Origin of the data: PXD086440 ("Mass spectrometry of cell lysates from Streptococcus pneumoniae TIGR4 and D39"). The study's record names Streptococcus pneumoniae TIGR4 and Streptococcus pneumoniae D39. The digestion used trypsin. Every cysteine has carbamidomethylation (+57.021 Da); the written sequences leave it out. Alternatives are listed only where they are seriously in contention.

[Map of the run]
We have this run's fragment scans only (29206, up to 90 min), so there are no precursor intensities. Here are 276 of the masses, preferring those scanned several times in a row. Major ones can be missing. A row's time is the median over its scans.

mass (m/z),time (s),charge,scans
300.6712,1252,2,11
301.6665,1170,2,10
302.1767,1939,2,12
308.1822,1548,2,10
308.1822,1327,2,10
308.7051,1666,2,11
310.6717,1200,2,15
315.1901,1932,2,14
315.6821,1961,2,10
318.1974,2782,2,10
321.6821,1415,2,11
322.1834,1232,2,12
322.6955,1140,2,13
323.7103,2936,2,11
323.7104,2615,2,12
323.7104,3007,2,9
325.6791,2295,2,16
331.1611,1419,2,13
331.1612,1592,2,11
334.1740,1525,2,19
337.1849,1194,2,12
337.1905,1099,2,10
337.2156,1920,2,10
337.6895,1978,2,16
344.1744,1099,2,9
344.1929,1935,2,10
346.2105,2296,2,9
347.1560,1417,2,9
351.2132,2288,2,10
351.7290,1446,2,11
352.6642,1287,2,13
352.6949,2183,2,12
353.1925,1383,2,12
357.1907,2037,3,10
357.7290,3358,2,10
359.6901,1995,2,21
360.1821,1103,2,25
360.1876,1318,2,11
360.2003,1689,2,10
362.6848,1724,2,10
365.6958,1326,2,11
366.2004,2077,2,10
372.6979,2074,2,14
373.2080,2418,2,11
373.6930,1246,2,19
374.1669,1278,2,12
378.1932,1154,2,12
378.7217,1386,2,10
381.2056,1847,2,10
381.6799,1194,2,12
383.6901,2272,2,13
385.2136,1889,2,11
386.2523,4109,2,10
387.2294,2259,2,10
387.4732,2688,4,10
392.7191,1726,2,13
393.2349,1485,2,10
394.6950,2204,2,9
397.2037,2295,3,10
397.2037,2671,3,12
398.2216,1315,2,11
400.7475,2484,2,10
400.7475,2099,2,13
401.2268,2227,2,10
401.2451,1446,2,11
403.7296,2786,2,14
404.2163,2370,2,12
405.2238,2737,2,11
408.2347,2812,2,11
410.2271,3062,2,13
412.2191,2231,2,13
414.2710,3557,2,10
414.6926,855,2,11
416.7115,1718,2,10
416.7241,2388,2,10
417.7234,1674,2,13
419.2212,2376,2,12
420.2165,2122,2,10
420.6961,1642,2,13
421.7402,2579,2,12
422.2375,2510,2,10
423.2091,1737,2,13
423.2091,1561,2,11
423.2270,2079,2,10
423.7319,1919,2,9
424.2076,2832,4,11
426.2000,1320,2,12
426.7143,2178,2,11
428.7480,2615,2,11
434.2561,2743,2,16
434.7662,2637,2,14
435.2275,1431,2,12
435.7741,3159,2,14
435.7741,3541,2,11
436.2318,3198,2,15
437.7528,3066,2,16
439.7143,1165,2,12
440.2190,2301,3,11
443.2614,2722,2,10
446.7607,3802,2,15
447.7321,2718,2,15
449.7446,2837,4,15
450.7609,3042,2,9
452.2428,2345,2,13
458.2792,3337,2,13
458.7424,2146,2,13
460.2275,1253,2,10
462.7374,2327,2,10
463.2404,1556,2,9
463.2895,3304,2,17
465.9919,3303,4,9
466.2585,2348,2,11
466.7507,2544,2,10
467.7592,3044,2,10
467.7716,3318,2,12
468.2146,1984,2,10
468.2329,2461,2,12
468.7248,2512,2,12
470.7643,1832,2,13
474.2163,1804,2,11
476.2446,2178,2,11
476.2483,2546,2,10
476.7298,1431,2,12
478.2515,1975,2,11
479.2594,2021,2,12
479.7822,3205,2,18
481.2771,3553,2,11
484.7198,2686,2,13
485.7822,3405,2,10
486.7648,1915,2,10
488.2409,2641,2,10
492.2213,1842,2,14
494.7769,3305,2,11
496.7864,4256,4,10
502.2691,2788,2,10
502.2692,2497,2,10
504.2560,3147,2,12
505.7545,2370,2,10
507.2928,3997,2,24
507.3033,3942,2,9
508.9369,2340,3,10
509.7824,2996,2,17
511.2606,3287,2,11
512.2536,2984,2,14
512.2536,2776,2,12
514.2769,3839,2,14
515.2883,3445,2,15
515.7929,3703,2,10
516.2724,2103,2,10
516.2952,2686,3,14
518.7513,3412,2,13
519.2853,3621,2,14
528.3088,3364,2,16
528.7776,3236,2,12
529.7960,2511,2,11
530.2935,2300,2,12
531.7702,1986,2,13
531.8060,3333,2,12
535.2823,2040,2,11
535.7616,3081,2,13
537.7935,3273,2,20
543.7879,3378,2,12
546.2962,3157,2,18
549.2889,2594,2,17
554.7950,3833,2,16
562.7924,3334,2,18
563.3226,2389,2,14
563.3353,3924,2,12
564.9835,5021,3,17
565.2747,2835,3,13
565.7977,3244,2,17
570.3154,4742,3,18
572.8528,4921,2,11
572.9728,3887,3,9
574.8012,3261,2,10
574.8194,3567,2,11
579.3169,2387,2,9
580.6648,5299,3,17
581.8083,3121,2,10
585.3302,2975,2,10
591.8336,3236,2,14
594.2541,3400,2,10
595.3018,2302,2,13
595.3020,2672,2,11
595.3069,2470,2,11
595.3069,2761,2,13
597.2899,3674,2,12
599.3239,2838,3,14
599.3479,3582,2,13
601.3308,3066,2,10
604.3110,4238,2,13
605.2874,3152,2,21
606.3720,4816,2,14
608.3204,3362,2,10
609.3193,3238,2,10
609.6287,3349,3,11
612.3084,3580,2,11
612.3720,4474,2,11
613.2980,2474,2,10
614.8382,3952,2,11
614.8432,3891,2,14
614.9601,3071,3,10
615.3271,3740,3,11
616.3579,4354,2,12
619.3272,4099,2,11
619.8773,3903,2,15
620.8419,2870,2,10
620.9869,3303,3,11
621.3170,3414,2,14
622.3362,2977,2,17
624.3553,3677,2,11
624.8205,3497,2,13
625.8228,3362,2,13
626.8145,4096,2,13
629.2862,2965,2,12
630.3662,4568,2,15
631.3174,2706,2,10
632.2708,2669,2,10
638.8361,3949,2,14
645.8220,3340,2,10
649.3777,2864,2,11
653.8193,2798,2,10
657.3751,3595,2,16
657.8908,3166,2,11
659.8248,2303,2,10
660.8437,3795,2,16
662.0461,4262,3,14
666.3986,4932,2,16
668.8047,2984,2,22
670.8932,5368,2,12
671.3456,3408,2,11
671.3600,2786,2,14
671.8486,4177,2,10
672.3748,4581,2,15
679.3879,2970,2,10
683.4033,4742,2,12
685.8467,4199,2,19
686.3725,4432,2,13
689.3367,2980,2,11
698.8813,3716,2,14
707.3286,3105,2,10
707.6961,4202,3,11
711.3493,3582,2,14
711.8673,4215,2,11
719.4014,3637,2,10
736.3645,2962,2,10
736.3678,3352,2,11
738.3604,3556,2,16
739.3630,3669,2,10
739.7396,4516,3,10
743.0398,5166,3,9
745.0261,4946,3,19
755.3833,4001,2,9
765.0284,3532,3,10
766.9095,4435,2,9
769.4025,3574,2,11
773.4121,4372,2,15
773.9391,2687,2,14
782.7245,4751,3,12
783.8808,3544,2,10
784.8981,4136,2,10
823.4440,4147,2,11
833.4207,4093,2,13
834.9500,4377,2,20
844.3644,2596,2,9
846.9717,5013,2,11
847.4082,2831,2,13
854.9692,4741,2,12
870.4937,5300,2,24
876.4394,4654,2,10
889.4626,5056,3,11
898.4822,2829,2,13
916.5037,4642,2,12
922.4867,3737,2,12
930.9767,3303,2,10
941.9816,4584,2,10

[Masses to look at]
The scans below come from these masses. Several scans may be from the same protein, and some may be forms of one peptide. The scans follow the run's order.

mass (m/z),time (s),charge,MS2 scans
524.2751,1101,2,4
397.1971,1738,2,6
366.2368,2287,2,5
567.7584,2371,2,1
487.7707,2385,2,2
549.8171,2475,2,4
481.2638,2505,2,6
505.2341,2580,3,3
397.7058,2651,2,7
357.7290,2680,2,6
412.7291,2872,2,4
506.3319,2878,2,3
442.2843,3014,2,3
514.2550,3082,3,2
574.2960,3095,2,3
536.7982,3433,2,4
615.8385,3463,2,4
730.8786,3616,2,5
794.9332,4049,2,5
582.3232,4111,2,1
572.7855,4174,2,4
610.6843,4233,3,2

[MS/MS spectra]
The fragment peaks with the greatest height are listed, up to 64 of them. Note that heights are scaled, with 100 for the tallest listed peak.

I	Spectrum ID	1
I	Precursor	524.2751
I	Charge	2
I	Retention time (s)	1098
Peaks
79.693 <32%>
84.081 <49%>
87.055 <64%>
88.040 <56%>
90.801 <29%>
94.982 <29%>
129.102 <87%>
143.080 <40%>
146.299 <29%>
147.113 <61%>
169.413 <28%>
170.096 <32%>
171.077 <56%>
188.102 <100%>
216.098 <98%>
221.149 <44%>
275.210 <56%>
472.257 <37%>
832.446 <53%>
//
Sequences that fit:
- NTNTNVEKK, probability 0.90
From: Stress response regulator gls24 homolog (SPD_1590, A0A0H2ZNN3)
Fragment annotation: 84.081 is Imm-K-17, 87.055 is a1, 129.102 is y1-18, 147.113 is y1, 188.102 is a2, 216.098 is b2, 275.210 is y2, 832.446 is y7

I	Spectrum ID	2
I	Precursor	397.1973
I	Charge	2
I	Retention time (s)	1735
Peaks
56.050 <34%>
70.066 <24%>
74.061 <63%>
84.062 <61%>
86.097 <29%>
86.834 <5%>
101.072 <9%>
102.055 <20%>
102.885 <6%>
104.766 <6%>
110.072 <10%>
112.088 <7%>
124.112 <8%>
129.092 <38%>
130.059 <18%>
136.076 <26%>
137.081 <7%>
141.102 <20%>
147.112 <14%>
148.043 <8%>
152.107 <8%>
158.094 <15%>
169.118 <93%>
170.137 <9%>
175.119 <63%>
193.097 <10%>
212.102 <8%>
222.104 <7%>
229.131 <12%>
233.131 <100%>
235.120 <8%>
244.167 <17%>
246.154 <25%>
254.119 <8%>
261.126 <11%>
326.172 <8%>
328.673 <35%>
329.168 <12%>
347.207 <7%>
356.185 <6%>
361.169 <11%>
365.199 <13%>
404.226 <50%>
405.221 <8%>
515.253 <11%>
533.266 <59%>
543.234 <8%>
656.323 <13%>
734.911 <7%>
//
Sequences that fit:
- M[Oxidation]IEGTAR, probability 0.99
From: Large ribosomal subunit protein uL11 (rplK, Q04LP7)
Fragment annotation: 74.061 is Imm-T, 86.097 is Imm-L/I, 102.055 is Imm-E, 112.088 is Imm-R-17, 158.094 is y1-17, 175.119 is y1, 229.131 is y2-17, 233.131 is a2, 246.154 is y2, 261.126 is b2, 326.172 is b3-64, 347.207 is y3, 365.199 is precursor-64^2, 404.226 is y4, 515.253 is y5-18, 533.266 is y5

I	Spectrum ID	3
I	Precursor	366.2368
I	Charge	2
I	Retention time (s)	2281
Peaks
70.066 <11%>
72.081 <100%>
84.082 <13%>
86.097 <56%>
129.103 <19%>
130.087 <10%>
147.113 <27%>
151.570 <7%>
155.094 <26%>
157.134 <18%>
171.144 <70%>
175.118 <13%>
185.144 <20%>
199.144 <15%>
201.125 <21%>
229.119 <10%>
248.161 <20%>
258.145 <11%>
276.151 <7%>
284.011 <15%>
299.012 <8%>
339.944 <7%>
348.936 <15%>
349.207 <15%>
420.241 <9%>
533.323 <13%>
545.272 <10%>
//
Sequences that fit:
- VVIATTK, probability 0.99
From: Amino acid ABC transporter, amino acid-binding protein/permease protein (SPD_1098, A0A0H2ZPN9)
Fragment annotation: 72.081 is Imm-V, 84.082 is Imm-K-17, 86.097 is Imm-L/I, 129.103 is y1-18, 130.087 is y1-17, 147.113 is y1, 199.144 is b2, 248.161 is y2, 349.207 is y3, 420.241 is y4, 533.323 is y5

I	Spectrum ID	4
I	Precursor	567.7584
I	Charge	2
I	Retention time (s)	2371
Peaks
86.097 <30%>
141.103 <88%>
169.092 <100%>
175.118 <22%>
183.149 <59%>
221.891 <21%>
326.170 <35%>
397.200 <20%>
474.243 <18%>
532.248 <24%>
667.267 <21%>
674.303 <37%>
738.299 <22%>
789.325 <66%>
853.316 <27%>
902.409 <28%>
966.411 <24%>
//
Sequences that fit:
- APLDAEEM[Oxidation]SR, probability 0.99
From: Magnesium transporter, CorA family protein (SPD_0175, A0A0H2ZMR3)
Fragment annotation: 86.097 is Imm-L/I, 141.103 is a2, 175.118 is y1, 326.170 is internal PLD, 397.200 is b4, 532.248 is y9^2, 667.267 is y5, 674.303 is y6-64, 738.299 is y6, 853.316 is y7, 902.409 is y8-64, 966.411 is y8

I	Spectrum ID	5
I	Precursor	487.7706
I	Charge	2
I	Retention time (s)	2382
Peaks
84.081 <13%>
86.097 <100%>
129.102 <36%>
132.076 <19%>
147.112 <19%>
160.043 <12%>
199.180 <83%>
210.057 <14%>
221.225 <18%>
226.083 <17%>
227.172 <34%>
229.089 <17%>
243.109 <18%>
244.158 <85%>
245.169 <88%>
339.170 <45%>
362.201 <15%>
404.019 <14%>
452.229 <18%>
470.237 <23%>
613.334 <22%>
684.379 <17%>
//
Sequences that fit:
- LIAPAM[Oxidation]NTK, probability 0.95
From: Phosphopantothenoylcysteine decarboxylase (coaC, A0A0H2ZNH6)
Fragment annotation: 84.081 is Imm-K-17, 86.097 is Imm-L/I, 129.102 is y1-18, 147.112 is y1, 199.180 is a2, 227.172 is b2, 339.170 is y6^2, 362.201 is y3, 613.334 is b6

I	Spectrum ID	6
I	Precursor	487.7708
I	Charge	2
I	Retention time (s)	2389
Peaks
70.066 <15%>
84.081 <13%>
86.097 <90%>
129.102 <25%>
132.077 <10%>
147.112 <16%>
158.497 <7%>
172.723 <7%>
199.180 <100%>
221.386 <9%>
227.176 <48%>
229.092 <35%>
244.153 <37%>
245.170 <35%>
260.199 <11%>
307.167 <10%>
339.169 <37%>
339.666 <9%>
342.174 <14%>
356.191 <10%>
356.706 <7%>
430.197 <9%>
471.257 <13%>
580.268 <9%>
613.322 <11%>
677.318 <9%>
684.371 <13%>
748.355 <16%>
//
The same precursor as scan 5 and at about the same time. The peaks in common include scan 5's b2, b6, y1 and y6^2.
Sequences that fit:
- LIAPAM[Oxidation]NTK, probability 0.99
From: Phosphopantothenoylcysteine decarboxylase (coaC, A0A0H2ZNH6)
Fragment annotation: 70.066 is Imm-P, 84.081 is Imm-K-17, 86.097 is Imm-L/I, 129.102 is y1-18, 147.112 is y1, 199.180 is a2, 227.176 is b2, 307.167 is y6-64^2, 339.169 is y6^2, 580.268 is y5, 613.322 is b6, 677.318 is y6, 748.355 is y7

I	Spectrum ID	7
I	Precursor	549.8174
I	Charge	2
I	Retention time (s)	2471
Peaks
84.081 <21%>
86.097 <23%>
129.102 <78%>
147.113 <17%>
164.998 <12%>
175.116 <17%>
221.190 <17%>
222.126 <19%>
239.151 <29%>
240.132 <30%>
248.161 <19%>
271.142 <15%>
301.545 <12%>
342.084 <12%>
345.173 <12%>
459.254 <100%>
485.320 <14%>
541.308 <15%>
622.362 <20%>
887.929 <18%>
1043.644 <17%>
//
Sequences that fit: no reliable match

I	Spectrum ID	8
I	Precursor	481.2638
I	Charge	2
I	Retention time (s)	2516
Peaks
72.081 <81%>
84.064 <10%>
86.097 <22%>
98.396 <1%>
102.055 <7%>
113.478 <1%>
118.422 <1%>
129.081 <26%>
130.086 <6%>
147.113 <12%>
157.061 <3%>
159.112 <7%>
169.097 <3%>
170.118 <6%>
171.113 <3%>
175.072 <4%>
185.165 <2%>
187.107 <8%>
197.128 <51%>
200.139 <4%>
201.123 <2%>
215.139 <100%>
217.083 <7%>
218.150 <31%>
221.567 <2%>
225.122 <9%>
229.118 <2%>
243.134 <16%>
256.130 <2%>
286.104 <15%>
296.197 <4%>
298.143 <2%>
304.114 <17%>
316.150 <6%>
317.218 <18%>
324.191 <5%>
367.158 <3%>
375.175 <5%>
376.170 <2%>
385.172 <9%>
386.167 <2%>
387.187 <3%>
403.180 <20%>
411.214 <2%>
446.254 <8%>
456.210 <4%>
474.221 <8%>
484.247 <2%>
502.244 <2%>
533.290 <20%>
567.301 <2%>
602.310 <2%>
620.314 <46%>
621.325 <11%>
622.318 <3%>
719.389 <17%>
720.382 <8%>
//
Sequences that fit:
- EIVSSEVAK, probability 0.99
From: Stress response regulator gls24 homolog (SPD_1590, A0A0H2ZNN3)
Fragment annotation: 72.081 is Imm-V, 86.097 is Imm-L/I, 102.055 is a1, 130.086 is y1-17, 147.113 is y1, 157.061 is internal SS-18, 159.112 is internal VS-28, 169.097 is internal VS-18, 171.113 is internal VA, 175.072 is internal SS, 187.107 is internal VS, 200.139 is y2-18, 201.123 is y2-17, 215.139 is a2, 217.083 is internal SE, 218.150 is y2, 225.122 is b2-18, 229.118 is internal EV, 243.134 is b2, 286.104 is internal SSE-18, 304.114 is internal SSE, 316.150 is internal SEV, 317.218 is y3, 324.191 is b3-18, 387.187 is internal SEVA, 403.180 is internal VSSE, 446.254 is y4, 533.290 is y5, 602.310 is y6-18, 620.314 is y6, 719.389 is y7

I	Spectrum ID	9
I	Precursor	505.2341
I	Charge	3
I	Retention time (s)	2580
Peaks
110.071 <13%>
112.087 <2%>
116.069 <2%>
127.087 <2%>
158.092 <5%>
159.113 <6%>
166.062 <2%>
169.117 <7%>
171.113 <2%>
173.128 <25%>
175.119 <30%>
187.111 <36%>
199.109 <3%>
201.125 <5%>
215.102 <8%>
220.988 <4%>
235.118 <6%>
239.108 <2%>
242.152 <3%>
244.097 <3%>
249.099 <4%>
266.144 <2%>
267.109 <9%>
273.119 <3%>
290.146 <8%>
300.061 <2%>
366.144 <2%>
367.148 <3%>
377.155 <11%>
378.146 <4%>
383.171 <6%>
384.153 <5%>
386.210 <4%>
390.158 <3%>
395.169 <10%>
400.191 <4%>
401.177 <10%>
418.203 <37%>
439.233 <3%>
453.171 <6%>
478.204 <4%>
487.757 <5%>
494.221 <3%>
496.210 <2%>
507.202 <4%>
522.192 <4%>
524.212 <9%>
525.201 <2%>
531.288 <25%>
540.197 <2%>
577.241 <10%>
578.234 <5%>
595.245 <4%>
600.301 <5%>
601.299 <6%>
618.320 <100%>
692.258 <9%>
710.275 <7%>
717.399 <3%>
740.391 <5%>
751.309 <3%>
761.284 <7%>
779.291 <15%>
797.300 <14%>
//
Sequences that fit:
- EQHEADSVSLQDR, probability 0.95
From: Stress response regulator gls24 homolog (SPD_1590, A0A0H2ZNN3)
Fragment annotation: 110.071 is Imm-H, 112.087 is Imm-R-17, 158.092 is y1-17, 173.128 is internal SL-28, 175.119 is y1, 201.125 is internal SL, 249.099 is internal HE-18, 266.144 is y4^2, 267.109 is internal HE, 273.119 is y2-17, 290.146 is y2, 377.155 is b3-18, 378.146 is b3-17, 390.158 is b7-18^2, 395.169 is b3, 400.191 is y3-18, 401.177 is y3-17, 418.203 is y3, 453.171 is internal HEAD, 524.212 is b4, 531.288 is y4, 577.241 is b5-18, 595.245 is b5, 600.301 is y5-18, 601.299 is y5-17, 618.320 is y5, 692.258 is b6-18, 710.275 is b6, 717.399 is y6, 779.291 is b7-18, 797.300 is b7

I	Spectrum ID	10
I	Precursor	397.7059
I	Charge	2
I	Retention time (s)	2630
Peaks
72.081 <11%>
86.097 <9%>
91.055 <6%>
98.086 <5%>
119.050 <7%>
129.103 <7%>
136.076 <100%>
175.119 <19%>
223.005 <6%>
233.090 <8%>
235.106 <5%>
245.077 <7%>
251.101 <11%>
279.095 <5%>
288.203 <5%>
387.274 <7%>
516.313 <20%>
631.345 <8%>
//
Sequences that fit:
- YDQLAGK, probability 0.85
- another sequence or form, probability 0.15
From: a variant or close relative of Amino acid ABC transporter, amino acid-binding protein/permease protein (SPD_1098, A0A0H2ZPN9)
Fragment annotation: 86.097 is Imm-L/I, 129.103 is y1-18, 136.076 is Imm-Y, 251.101 is a2, 279.095 is b2, 516.313 is y5, 631.345 is y6

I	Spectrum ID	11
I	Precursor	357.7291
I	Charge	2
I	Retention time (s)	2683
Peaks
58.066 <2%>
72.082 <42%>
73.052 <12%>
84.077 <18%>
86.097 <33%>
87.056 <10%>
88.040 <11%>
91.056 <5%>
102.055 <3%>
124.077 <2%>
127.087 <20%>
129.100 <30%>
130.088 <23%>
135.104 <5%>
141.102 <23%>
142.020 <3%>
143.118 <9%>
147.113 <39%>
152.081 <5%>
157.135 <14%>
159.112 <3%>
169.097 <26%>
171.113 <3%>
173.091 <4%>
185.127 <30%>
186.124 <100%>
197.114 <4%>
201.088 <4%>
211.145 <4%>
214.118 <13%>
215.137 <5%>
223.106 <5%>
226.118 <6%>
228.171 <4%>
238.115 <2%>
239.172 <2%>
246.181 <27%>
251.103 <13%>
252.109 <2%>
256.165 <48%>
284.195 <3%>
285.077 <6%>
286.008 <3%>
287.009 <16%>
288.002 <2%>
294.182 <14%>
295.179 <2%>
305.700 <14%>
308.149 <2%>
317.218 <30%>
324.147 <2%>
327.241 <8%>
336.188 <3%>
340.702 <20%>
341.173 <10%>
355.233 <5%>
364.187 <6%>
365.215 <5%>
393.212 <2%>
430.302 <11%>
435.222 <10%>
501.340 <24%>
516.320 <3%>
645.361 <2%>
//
Sequences that fit:
- NVALAVK, probability 0.98
From: Large ribosomal subunit protein uL10 (rplJ, Q04JZ3)
Fragment annotation: 72.082 is Imm-V, 86.097 is Imm-L/I, 87.056 is a1, 130.088 is y1-17, 143.118 is internal VA-28, 147.113 is y1, 157.135 is internal AL-28, 171.113 is internal VA, 185.127 is internal AL, 186.124 is a2, 214.118 is b2, 228.171 is y2-18, 246.181 is y2, 256.165 is internal ALA, 284.195 is internal VAL, 317.218 is y3, 355.233 is internal VALA, 430.302 is y4, 501.340 is y5

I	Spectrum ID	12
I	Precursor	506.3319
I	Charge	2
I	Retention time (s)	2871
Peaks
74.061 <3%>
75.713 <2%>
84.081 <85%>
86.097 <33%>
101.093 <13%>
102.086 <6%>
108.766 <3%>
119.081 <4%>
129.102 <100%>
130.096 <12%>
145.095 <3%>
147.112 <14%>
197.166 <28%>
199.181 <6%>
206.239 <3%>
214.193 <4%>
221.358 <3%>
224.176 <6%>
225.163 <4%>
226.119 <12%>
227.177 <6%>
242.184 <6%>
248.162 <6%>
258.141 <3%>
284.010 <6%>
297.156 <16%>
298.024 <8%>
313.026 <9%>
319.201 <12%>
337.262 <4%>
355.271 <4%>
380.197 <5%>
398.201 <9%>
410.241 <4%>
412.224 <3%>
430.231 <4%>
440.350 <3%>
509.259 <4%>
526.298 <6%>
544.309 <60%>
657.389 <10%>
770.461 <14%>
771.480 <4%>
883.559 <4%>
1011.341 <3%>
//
Sequences that fit:
- KIILPQATK, probability 0.99
From: Amino acid ABC transporter, amino acid-binding protein/permease protein (SPD_1098, A0A0H2ZPN9)
Fragment annotation: 74.061 is Imm-T, 84.081 is Imm-K-17, 86.097 is Imm-L/I, 129.102 is y1-18, 147.112 is y1, 214.193 is a2, 224.176 is b2-18, 225.163 is b2-17, 242.184 is b2, 248.162 is y2, 297.156 is internal PQA, 319.201 is y3, 337.262 is b3-18, 355.271 is b3, 398.201 is internal PQAT, 410.241 is internal LPQA, 430.231 is y4-17, 526.298 is y5-18, 544.309 is y5, 657.389 is y6, 883.559 is y8

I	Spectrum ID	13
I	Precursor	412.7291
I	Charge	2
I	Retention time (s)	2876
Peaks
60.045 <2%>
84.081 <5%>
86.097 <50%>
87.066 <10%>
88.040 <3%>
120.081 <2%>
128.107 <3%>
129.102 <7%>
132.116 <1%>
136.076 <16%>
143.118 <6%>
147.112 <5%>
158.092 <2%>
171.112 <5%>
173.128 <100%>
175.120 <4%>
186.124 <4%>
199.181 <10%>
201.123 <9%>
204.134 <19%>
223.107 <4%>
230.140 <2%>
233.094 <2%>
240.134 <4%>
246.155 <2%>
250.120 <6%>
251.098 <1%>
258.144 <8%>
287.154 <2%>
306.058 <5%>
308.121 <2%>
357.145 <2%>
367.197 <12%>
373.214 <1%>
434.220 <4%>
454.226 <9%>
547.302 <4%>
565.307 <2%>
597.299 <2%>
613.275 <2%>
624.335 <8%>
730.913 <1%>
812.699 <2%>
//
Sequences that fit:
- SLGISYGK, probability 0.99
From: Amino acid ABC transporter, amino acid-binding protein/permease protein (SPD_1098, A0A0H2ZPN9)
Fragment annotation: 60.045 is a1, 84.081 is Imm-K-17, 86.097 is Imm-L/I, 129.102 is y1-18, 136.076 is Imm-Y, 143.118 is internal LG-28, 147.112 is y1, 171.112 is internal LG, 173.128 is a2, 186.124 is y2-18, 201.123 is b2, 204.134 is y2, 240.134 is b3-18, 258.144 is b3, 367.197 is y3, 454.226 is y4, 624.335 is y6

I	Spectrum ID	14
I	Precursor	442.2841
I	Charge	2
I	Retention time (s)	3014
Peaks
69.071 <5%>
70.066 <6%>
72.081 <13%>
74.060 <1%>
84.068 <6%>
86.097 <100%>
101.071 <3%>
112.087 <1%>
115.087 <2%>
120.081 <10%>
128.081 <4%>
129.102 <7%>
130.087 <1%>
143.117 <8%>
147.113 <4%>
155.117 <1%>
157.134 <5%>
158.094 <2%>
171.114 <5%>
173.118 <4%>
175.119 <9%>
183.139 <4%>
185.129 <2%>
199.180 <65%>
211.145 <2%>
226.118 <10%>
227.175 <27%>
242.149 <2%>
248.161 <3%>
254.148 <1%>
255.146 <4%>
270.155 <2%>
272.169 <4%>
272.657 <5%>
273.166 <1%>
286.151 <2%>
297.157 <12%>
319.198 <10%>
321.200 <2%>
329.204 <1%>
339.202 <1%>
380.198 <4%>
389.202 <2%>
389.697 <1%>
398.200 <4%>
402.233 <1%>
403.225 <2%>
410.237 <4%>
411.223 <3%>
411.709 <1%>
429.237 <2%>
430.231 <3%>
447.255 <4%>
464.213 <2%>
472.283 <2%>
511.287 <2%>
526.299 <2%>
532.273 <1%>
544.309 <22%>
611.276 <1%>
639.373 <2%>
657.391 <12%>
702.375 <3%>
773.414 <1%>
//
Compared with scan 12, the neutral mass is about 128.10 Da lighter. Recurring here: scan 12's y1, y2, y3, y5 and y6. Moved by the same mass: that scan's b3 to 227.175 (b2 here).
Sequences that fit:
- IILPQATK, probability 0.99
From: Amino acid ABC transporter, amino acid-binding protein/permease protein (SPD_1098, A0A0H2ZPN9)
Fragment annotation: 70.066 is Imm-P, 74.060 is Imm-T, 86.097 is Imm-L/I, 101.071 is Imm-Q, 129.102 is y1-18, 130.087 is y1-17, 147.113 is y1, 199.180 is a2, 211.145 is internal LP, 226.118 is internal PQ, 227.175 is b2, 248.161 is y2, 272.657 is y5^2, 297.157 is internal PQA, 319.198 is y3, 329.204 is y6^2, 339.202 is internal LPQ, 410.237 is internal LPQA, 430.231 is y4-17, 447.255 is y4, 526.299 is y5-18, 544.309 is y5, 639.373 is y6-18, 657.391 is y6

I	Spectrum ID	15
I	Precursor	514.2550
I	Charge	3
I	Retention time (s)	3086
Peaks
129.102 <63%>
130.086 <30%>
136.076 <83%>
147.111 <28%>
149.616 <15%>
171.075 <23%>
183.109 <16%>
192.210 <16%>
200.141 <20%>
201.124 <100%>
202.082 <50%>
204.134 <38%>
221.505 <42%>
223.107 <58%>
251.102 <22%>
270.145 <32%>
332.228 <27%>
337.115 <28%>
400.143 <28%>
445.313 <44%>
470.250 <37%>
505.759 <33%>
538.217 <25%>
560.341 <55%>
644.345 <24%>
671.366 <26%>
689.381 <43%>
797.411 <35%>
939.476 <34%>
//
Sequences that fit:
- ESSNIASYEDLKGK, probability 0.99
From: Amino acid ABC transporter, amino acid-binding protein/permease protein (SPD_1098, A0A0H2ZPN9)
Fragment annotation: 129.102 is y1-18, 130.086 is y1-17, 136.076 is Imm-Y, 147.111 is y1, 202.082 is internal SN, 204.134 is y2, 223.107 is internal SY-28, 251.102 is internal SY, 332.228 is y3, 400.143 is b4-18, 445.313 is y4, 505.759 is y9^2, 560.341 is y5, 671.366 is y6-18, 689.381 is y6, 939.476 is y8

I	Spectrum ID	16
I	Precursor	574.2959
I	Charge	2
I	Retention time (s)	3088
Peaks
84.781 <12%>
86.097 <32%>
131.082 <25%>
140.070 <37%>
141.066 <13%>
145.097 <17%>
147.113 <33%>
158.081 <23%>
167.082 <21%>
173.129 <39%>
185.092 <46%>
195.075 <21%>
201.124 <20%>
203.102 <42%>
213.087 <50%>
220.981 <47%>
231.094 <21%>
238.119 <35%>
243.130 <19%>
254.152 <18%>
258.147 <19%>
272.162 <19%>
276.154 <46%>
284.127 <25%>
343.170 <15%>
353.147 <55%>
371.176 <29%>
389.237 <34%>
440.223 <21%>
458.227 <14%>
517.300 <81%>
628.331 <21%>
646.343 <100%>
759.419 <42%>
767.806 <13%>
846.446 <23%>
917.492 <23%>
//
Sequences that fit:
- ETASLEGAIEK, probability 0.99
From: Preprotein translocase, YajC subunit (yajC-2, A0A0H2ZP20)
Fragment annotation: 86.097 is Imm-L/I, 147.113 is y1, 173.129 is internal SL-28, 201.124 is internal SL, 203.102 is a2, 213.087 is b2-18, 231.094 is b2, 258.147 is y2-18, 276.154 is y2, 284.127 is b3-18, 389.237 is y3, 517.300 is y5, 628.331 is y6-18, 646.343 is y6, 759.419 is y7, 846.446 is y8, 917.492 is y9

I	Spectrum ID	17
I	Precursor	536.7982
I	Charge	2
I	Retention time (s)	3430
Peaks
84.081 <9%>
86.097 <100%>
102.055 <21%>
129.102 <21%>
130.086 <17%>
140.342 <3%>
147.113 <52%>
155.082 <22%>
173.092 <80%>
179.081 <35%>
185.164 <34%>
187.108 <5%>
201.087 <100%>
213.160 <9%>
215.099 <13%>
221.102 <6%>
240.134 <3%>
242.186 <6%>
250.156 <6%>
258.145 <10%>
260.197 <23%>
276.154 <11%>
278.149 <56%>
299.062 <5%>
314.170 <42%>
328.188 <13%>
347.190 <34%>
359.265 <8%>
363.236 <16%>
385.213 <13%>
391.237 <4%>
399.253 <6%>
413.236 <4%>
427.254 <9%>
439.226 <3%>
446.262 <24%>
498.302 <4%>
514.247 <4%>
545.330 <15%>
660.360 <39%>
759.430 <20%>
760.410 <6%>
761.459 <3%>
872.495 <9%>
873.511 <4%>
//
Sequences that fit:
- AELVDVVAEK, probability 0.99
From: Large ribosomal subunit protein uL10 (rplJ, Q04JZ3)
Fragment annotation: 84.081 is Imm-K-17, 86.097 is Imm-L/I, 102.055 is Imm-E, 129.102 is y1-18, 130.086 is y1-17, 147.113 is y1, 173.092 is a2, 185.164 is internal LV-28, 201.087 is b2, 213.160 is internal LV, 258.145 is y2-18, 276.154 is y2, 314.170 is b3, 328.188 is internal LVD, 347.190 is y3, 413.236 is b4, 427.254 is internal LVDV, 446.262 is y4, 545.330 is y5, 660.360 is y6, 759.430 is y7, 872.495 is y8

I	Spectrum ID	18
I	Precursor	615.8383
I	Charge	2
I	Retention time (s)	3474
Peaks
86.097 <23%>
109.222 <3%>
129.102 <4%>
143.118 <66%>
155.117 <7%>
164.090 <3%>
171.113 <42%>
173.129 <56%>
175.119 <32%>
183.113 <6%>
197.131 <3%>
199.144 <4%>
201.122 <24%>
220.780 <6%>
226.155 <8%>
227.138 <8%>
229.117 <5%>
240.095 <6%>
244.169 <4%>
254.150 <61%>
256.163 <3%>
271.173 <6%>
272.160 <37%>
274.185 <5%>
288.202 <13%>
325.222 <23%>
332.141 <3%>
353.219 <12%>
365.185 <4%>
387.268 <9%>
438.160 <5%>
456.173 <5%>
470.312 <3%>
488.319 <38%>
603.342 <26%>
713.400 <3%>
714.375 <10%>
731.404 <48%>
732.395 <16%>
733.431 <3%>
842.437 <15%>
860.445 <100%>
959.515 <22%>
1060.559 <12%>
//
Sequences that fit:
- GLTVEQDTVLR, probability 0.99
From: Large ribosomal subunit protein uL10 (rplJ, Q04JZ3)
Fragment annotation: 86.097 is Imm-L/I, 143.118 is a2, 171.113 is b2, 173.129 is internal TV-28, 175.119 is y1, 183.113 is internal TV-18, 201.122 is internal TV, 229.117 is internal VE, 244.169 is a3, 254.150 is b3-18, 271.173 is y2-17, 272.160 is b3, 288.202 is y2, 353.219 is b4-18, 387.268 is y3, 470.312 is y4-18, 488.319 is y4, 603.342 is y5, 713.400 is y6-18, 714.375 is y6-17, 731.404 is y6, 842.437 is y7-18, 860.445 is y7, 959.515 is y8, 1060.559 is y9

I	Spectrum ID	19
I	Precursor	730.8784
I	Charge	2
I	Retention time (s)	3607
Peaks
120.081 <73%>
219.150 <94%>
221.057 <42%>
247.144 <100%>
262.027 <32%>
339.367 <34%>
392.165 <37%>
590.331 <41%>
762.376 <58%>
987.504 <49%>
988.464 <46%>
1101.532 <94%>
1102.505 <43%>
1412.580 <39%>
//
Sequences that fit:
- FVIGGPQGDSGLTGR, probability 0.90
From: S-adenosylmethionine synthase (metK, Q04LE0)
Fragment annotation: 120.081 is Imm-F, 219.150 is a2, 247.144 is b2, 590.331 is y6, 762.376 is y8, 987.504 is y10, 1101.532 is y12

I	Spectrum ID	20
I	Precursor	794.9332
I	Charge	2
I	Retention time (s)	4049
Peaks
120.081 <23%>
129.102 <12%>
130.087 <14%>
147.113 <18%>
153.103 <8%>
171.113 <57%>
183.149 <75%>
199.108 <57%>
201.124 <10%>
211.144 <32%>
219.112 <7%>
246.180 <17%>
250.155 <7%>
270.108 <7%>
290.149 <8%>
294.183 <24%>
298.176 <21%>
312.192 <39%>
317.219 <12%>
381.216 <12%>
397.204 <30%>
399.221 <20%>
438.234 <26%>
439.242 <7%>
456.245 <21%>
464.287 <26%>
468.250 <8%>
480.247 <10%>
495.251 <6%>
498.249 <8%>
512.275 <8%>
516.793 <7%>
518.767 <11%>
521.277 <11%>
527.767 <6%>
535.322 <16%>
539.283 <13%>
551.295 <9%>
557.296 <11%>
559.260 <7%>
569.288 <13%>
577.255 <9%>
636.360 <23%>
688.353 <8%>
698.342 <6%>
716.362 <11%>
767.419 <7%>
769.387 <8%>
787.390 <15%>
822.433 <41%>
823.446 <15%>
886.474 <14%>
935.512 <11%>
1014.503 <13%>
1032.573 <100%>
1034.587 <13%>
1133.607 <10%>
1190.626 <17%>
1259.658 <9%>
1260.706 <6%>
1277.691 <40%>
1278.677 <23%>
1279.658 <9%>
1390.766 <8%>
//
Sequences that fit:
- TPISGTPIGETAFAVK, probability 0.99
From: Amino acid ABC transporter, amino acid-binding protein/permease protein (SPD_1098, A0A0H2ZPN9)
Fragment annotation: 120.081 is Imm-F, 129.102 is y1-18, 130.087 is y1-17, 147.113 is y1, 171.113 is a2, 183.149 is internal PI-28, 199.108 is b2, 201.124 is internal IS, 211.144 is internal PI, 219.112 is internal AF, 246.180 is y2, 290.149 is internal AFA, 294.183 is b3-18, 298.176 is internal PIS, 312.192 is b3, 317.219 is y3, 381.216 is b4-18, 397.204 is internal PIGE, 399.221 is b4, 438.234 is b5-18, 456.245 is b5, 464.287 is y4, 516.793 is y10^2, 535.322 is y5, 539.283 is b6-18, 557.296 is b6, 569.288 is internal PIGETA, 636.360 is y6, 767.419 is b8, 822.433 is y8, 935.512 is y9, 1032.573 is y10, 1133.607 is y11, 1190.626 is y12, 1259.658 is y13-18, 1277.691 is y13, 1390.766 is y14

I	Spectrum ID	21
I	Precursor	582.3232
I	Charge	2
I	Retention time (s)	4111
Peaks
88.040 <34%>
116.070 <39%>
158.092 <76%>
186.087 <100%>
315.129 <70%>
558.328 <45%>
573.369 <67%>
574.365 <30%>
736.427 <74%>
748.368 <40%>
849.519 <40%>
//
Sequences that fit:
- NAELYLTALR, probability 0.45
- NAEIYLTALR, probability 0.45
The I/L forms fit the peaks equally well.
From: Magnesium transporter, CorA family protein (SPD_0175, A0A0H2ZMR3)
Fragment annotation, assuming the first: 158.092 is a2, 186.087 is b2, 315.129 is b3, 573.369 is y5, 736.427 is y6, 849.519 is y7

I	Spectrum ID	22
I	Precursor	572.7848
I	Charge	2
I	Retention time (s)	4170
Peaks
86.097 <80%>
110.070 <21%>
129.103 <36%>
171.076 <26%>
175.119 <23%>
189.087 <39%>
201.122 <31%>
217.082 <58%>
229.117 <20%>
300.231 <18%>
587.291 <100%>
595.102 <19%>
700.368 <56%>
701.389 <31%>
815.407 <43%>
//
Sequences that fit:
- TDIDLPWER, probability 0.99
From: S-adenosylmethionine synthase (metK, Q04LE0)
Fragment annotation: 86.097 is Imm-L/I, 175.119 is y1, 189.087 is a2, 201.122 is internal DI-28, 217.082 is b2, 229.117 is internal DI, 587.291 is y4, 815.407 is y6

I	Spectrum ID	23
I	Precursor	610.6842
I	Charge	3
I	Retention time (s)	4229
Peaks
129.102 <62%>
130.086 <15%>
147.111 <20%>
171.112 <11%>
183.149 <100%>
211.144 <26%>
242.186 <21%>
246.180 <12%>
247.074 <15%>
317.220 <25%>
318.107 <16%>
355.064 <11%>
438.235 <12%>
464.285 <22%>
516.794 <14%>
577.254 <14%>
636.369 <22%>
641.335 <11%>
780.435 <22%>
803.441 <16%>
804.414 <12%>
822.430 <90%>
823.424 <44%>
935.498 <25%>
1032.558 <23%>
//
Against scan 20, this peptide measures about 241.18 Da heavier. The peaks in common include scan 20's y1, y2, y3, y4, y6, y8, y10 and y10^2.
Sequences that fit:
- LKTPISGTPIGETAFAVK, probability 0.90
From: Amino acid ABC transporter, amino acid-binding protein/permease protein (SPD_1098, A0A0H2ZPN9)
Fragment annotation: 129.102 is y1-18, 130.086 is y1-17, 147.111 is y1, 171.112 is internal IG, 183.149 is internal PI-28, 211.144 is internal PI, 242.186 is b2, 246.180 is y2, 317.220 is y3, 464.285 is y4, 516.794 is y10^2, 636.369 is y6, 804.414 is y8-18, 822.430 is y8, 1032.558 is y10

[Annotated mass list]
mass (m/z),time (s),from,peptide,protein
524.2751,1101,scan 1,NTNTNVEKK,Stress response regulator gls24 homolog (A0A0H2ZNN3)
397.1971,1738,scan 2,M[Oxidation]IEGTAR,rplK
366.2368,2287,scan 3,VVIATTK,"Amino acid ABC transporter, amino acid-binding protein/permease protein (A0A0H2ZPN9)"
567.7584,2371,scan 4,APLDAEEM[Oxidation]SR,"Magnesium transporter, CorA family protein (A0A0H2ZMR3)"
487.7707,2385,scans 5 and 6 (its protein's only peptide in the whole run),LIAPAM[Oxidation]NTK,coaC (rests on one peptide)
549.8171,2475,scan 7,no label,-
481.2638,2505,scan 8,EIVSSEVAK,Stress response regulator gls24 homolog (A0A0H2ZNN3)
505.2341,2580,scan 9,EQHEADSVSLQDR,Stress response regulator gls24 homolog (A0A0H2ZNN3)
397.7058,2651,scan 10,YDQLAGK,"a variant or close relative of Amino acid ABC transporter, amino acid-binding protein/permease protein (A0A0H2ZPN9)"
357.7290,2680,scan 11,NVALAVK,rplJ
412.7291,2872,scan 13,SLGISYGK,"Amino acid ABC transporter, amino acid-binding protein/permease protein (A0A0H2ZPN9)"
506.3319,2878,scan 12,KIILPQATK,"Amino acid ABC transporter, amino acid-binding protein/permease protein (A0A0H2ZPN9)"
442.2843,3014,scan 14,IILPQATK,"Amino acid ABC transporter, amino acid-binding protein/permease protein (A0A0H2ZPN9)"
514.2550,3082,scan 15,ESSNIASYEDLKGK,"Amino acid ABC transporter, amino acid-binding protein/permease protein (A0A0H2ZPN9)"
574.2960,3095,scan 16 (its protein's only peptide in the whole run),ETASLEGAIEK,yajC-2 (rests on one peptide)
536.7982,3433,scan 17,AELVDVVAEK,rplJ
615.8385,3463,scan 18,GLTVEQDTVLR,rplJ
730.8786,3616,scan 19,FVIGGPQGDSGLTGR,metK
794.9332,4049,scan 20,TPISGTPIGETAFAVK,"Amino acid ABC transporter, amino acid-binding protein/permease protein (A0A0H2ZPN9)"
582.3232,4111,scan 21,NAELYLTALR (I or L uncertain),"Magnesium transporter, CorA family protein (A0A0H2ZMR3)"
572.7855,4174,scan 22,TDIDLPWER,metK
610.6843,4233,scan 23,LKTPISGTPIGETAFAVK,"Amino acid ABC transporter, amino acid-binding protein/permease protein (A0A0H2ZPN9)"

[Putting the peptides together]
- Scans 1, 8 and 9: 3 peptides of Stress response regulator gls24 homolog (SPD_1590, A0A0H2ZNN3). These scans cover residues 6-14, 105-113 and 133-145 of its 202 residues.
- Scans 3, 10, 12, 13, 14, 15, 20 and 23: 8 peptides of Amino acid ABC transporter, amino acid-binding protein/permease protein (SPD_1098, A0A0H2ZPN9) or of its close relatives.
- Scans 4 and 21: 2 peptides of Magnesium transporter, CorA family protein (SPD_0175, A0A0H2ZMR3). These scans cover residues 50-59 and 137-146 of its 314 residues.
- Scans 11, 17 and 18: 3 peptides of Large ribosomal subunit protein uL10 (rplJ, Q04JZ3). These scans cover residues 10-19, 33-43 and 150-156 of its 166 residues.
- Scans 19 and 22: 2 peptides of S-adenosylmethionine synthase (metK, Q04LE0). These scans cover residues 243-257 and 376-384 of its 396 residues.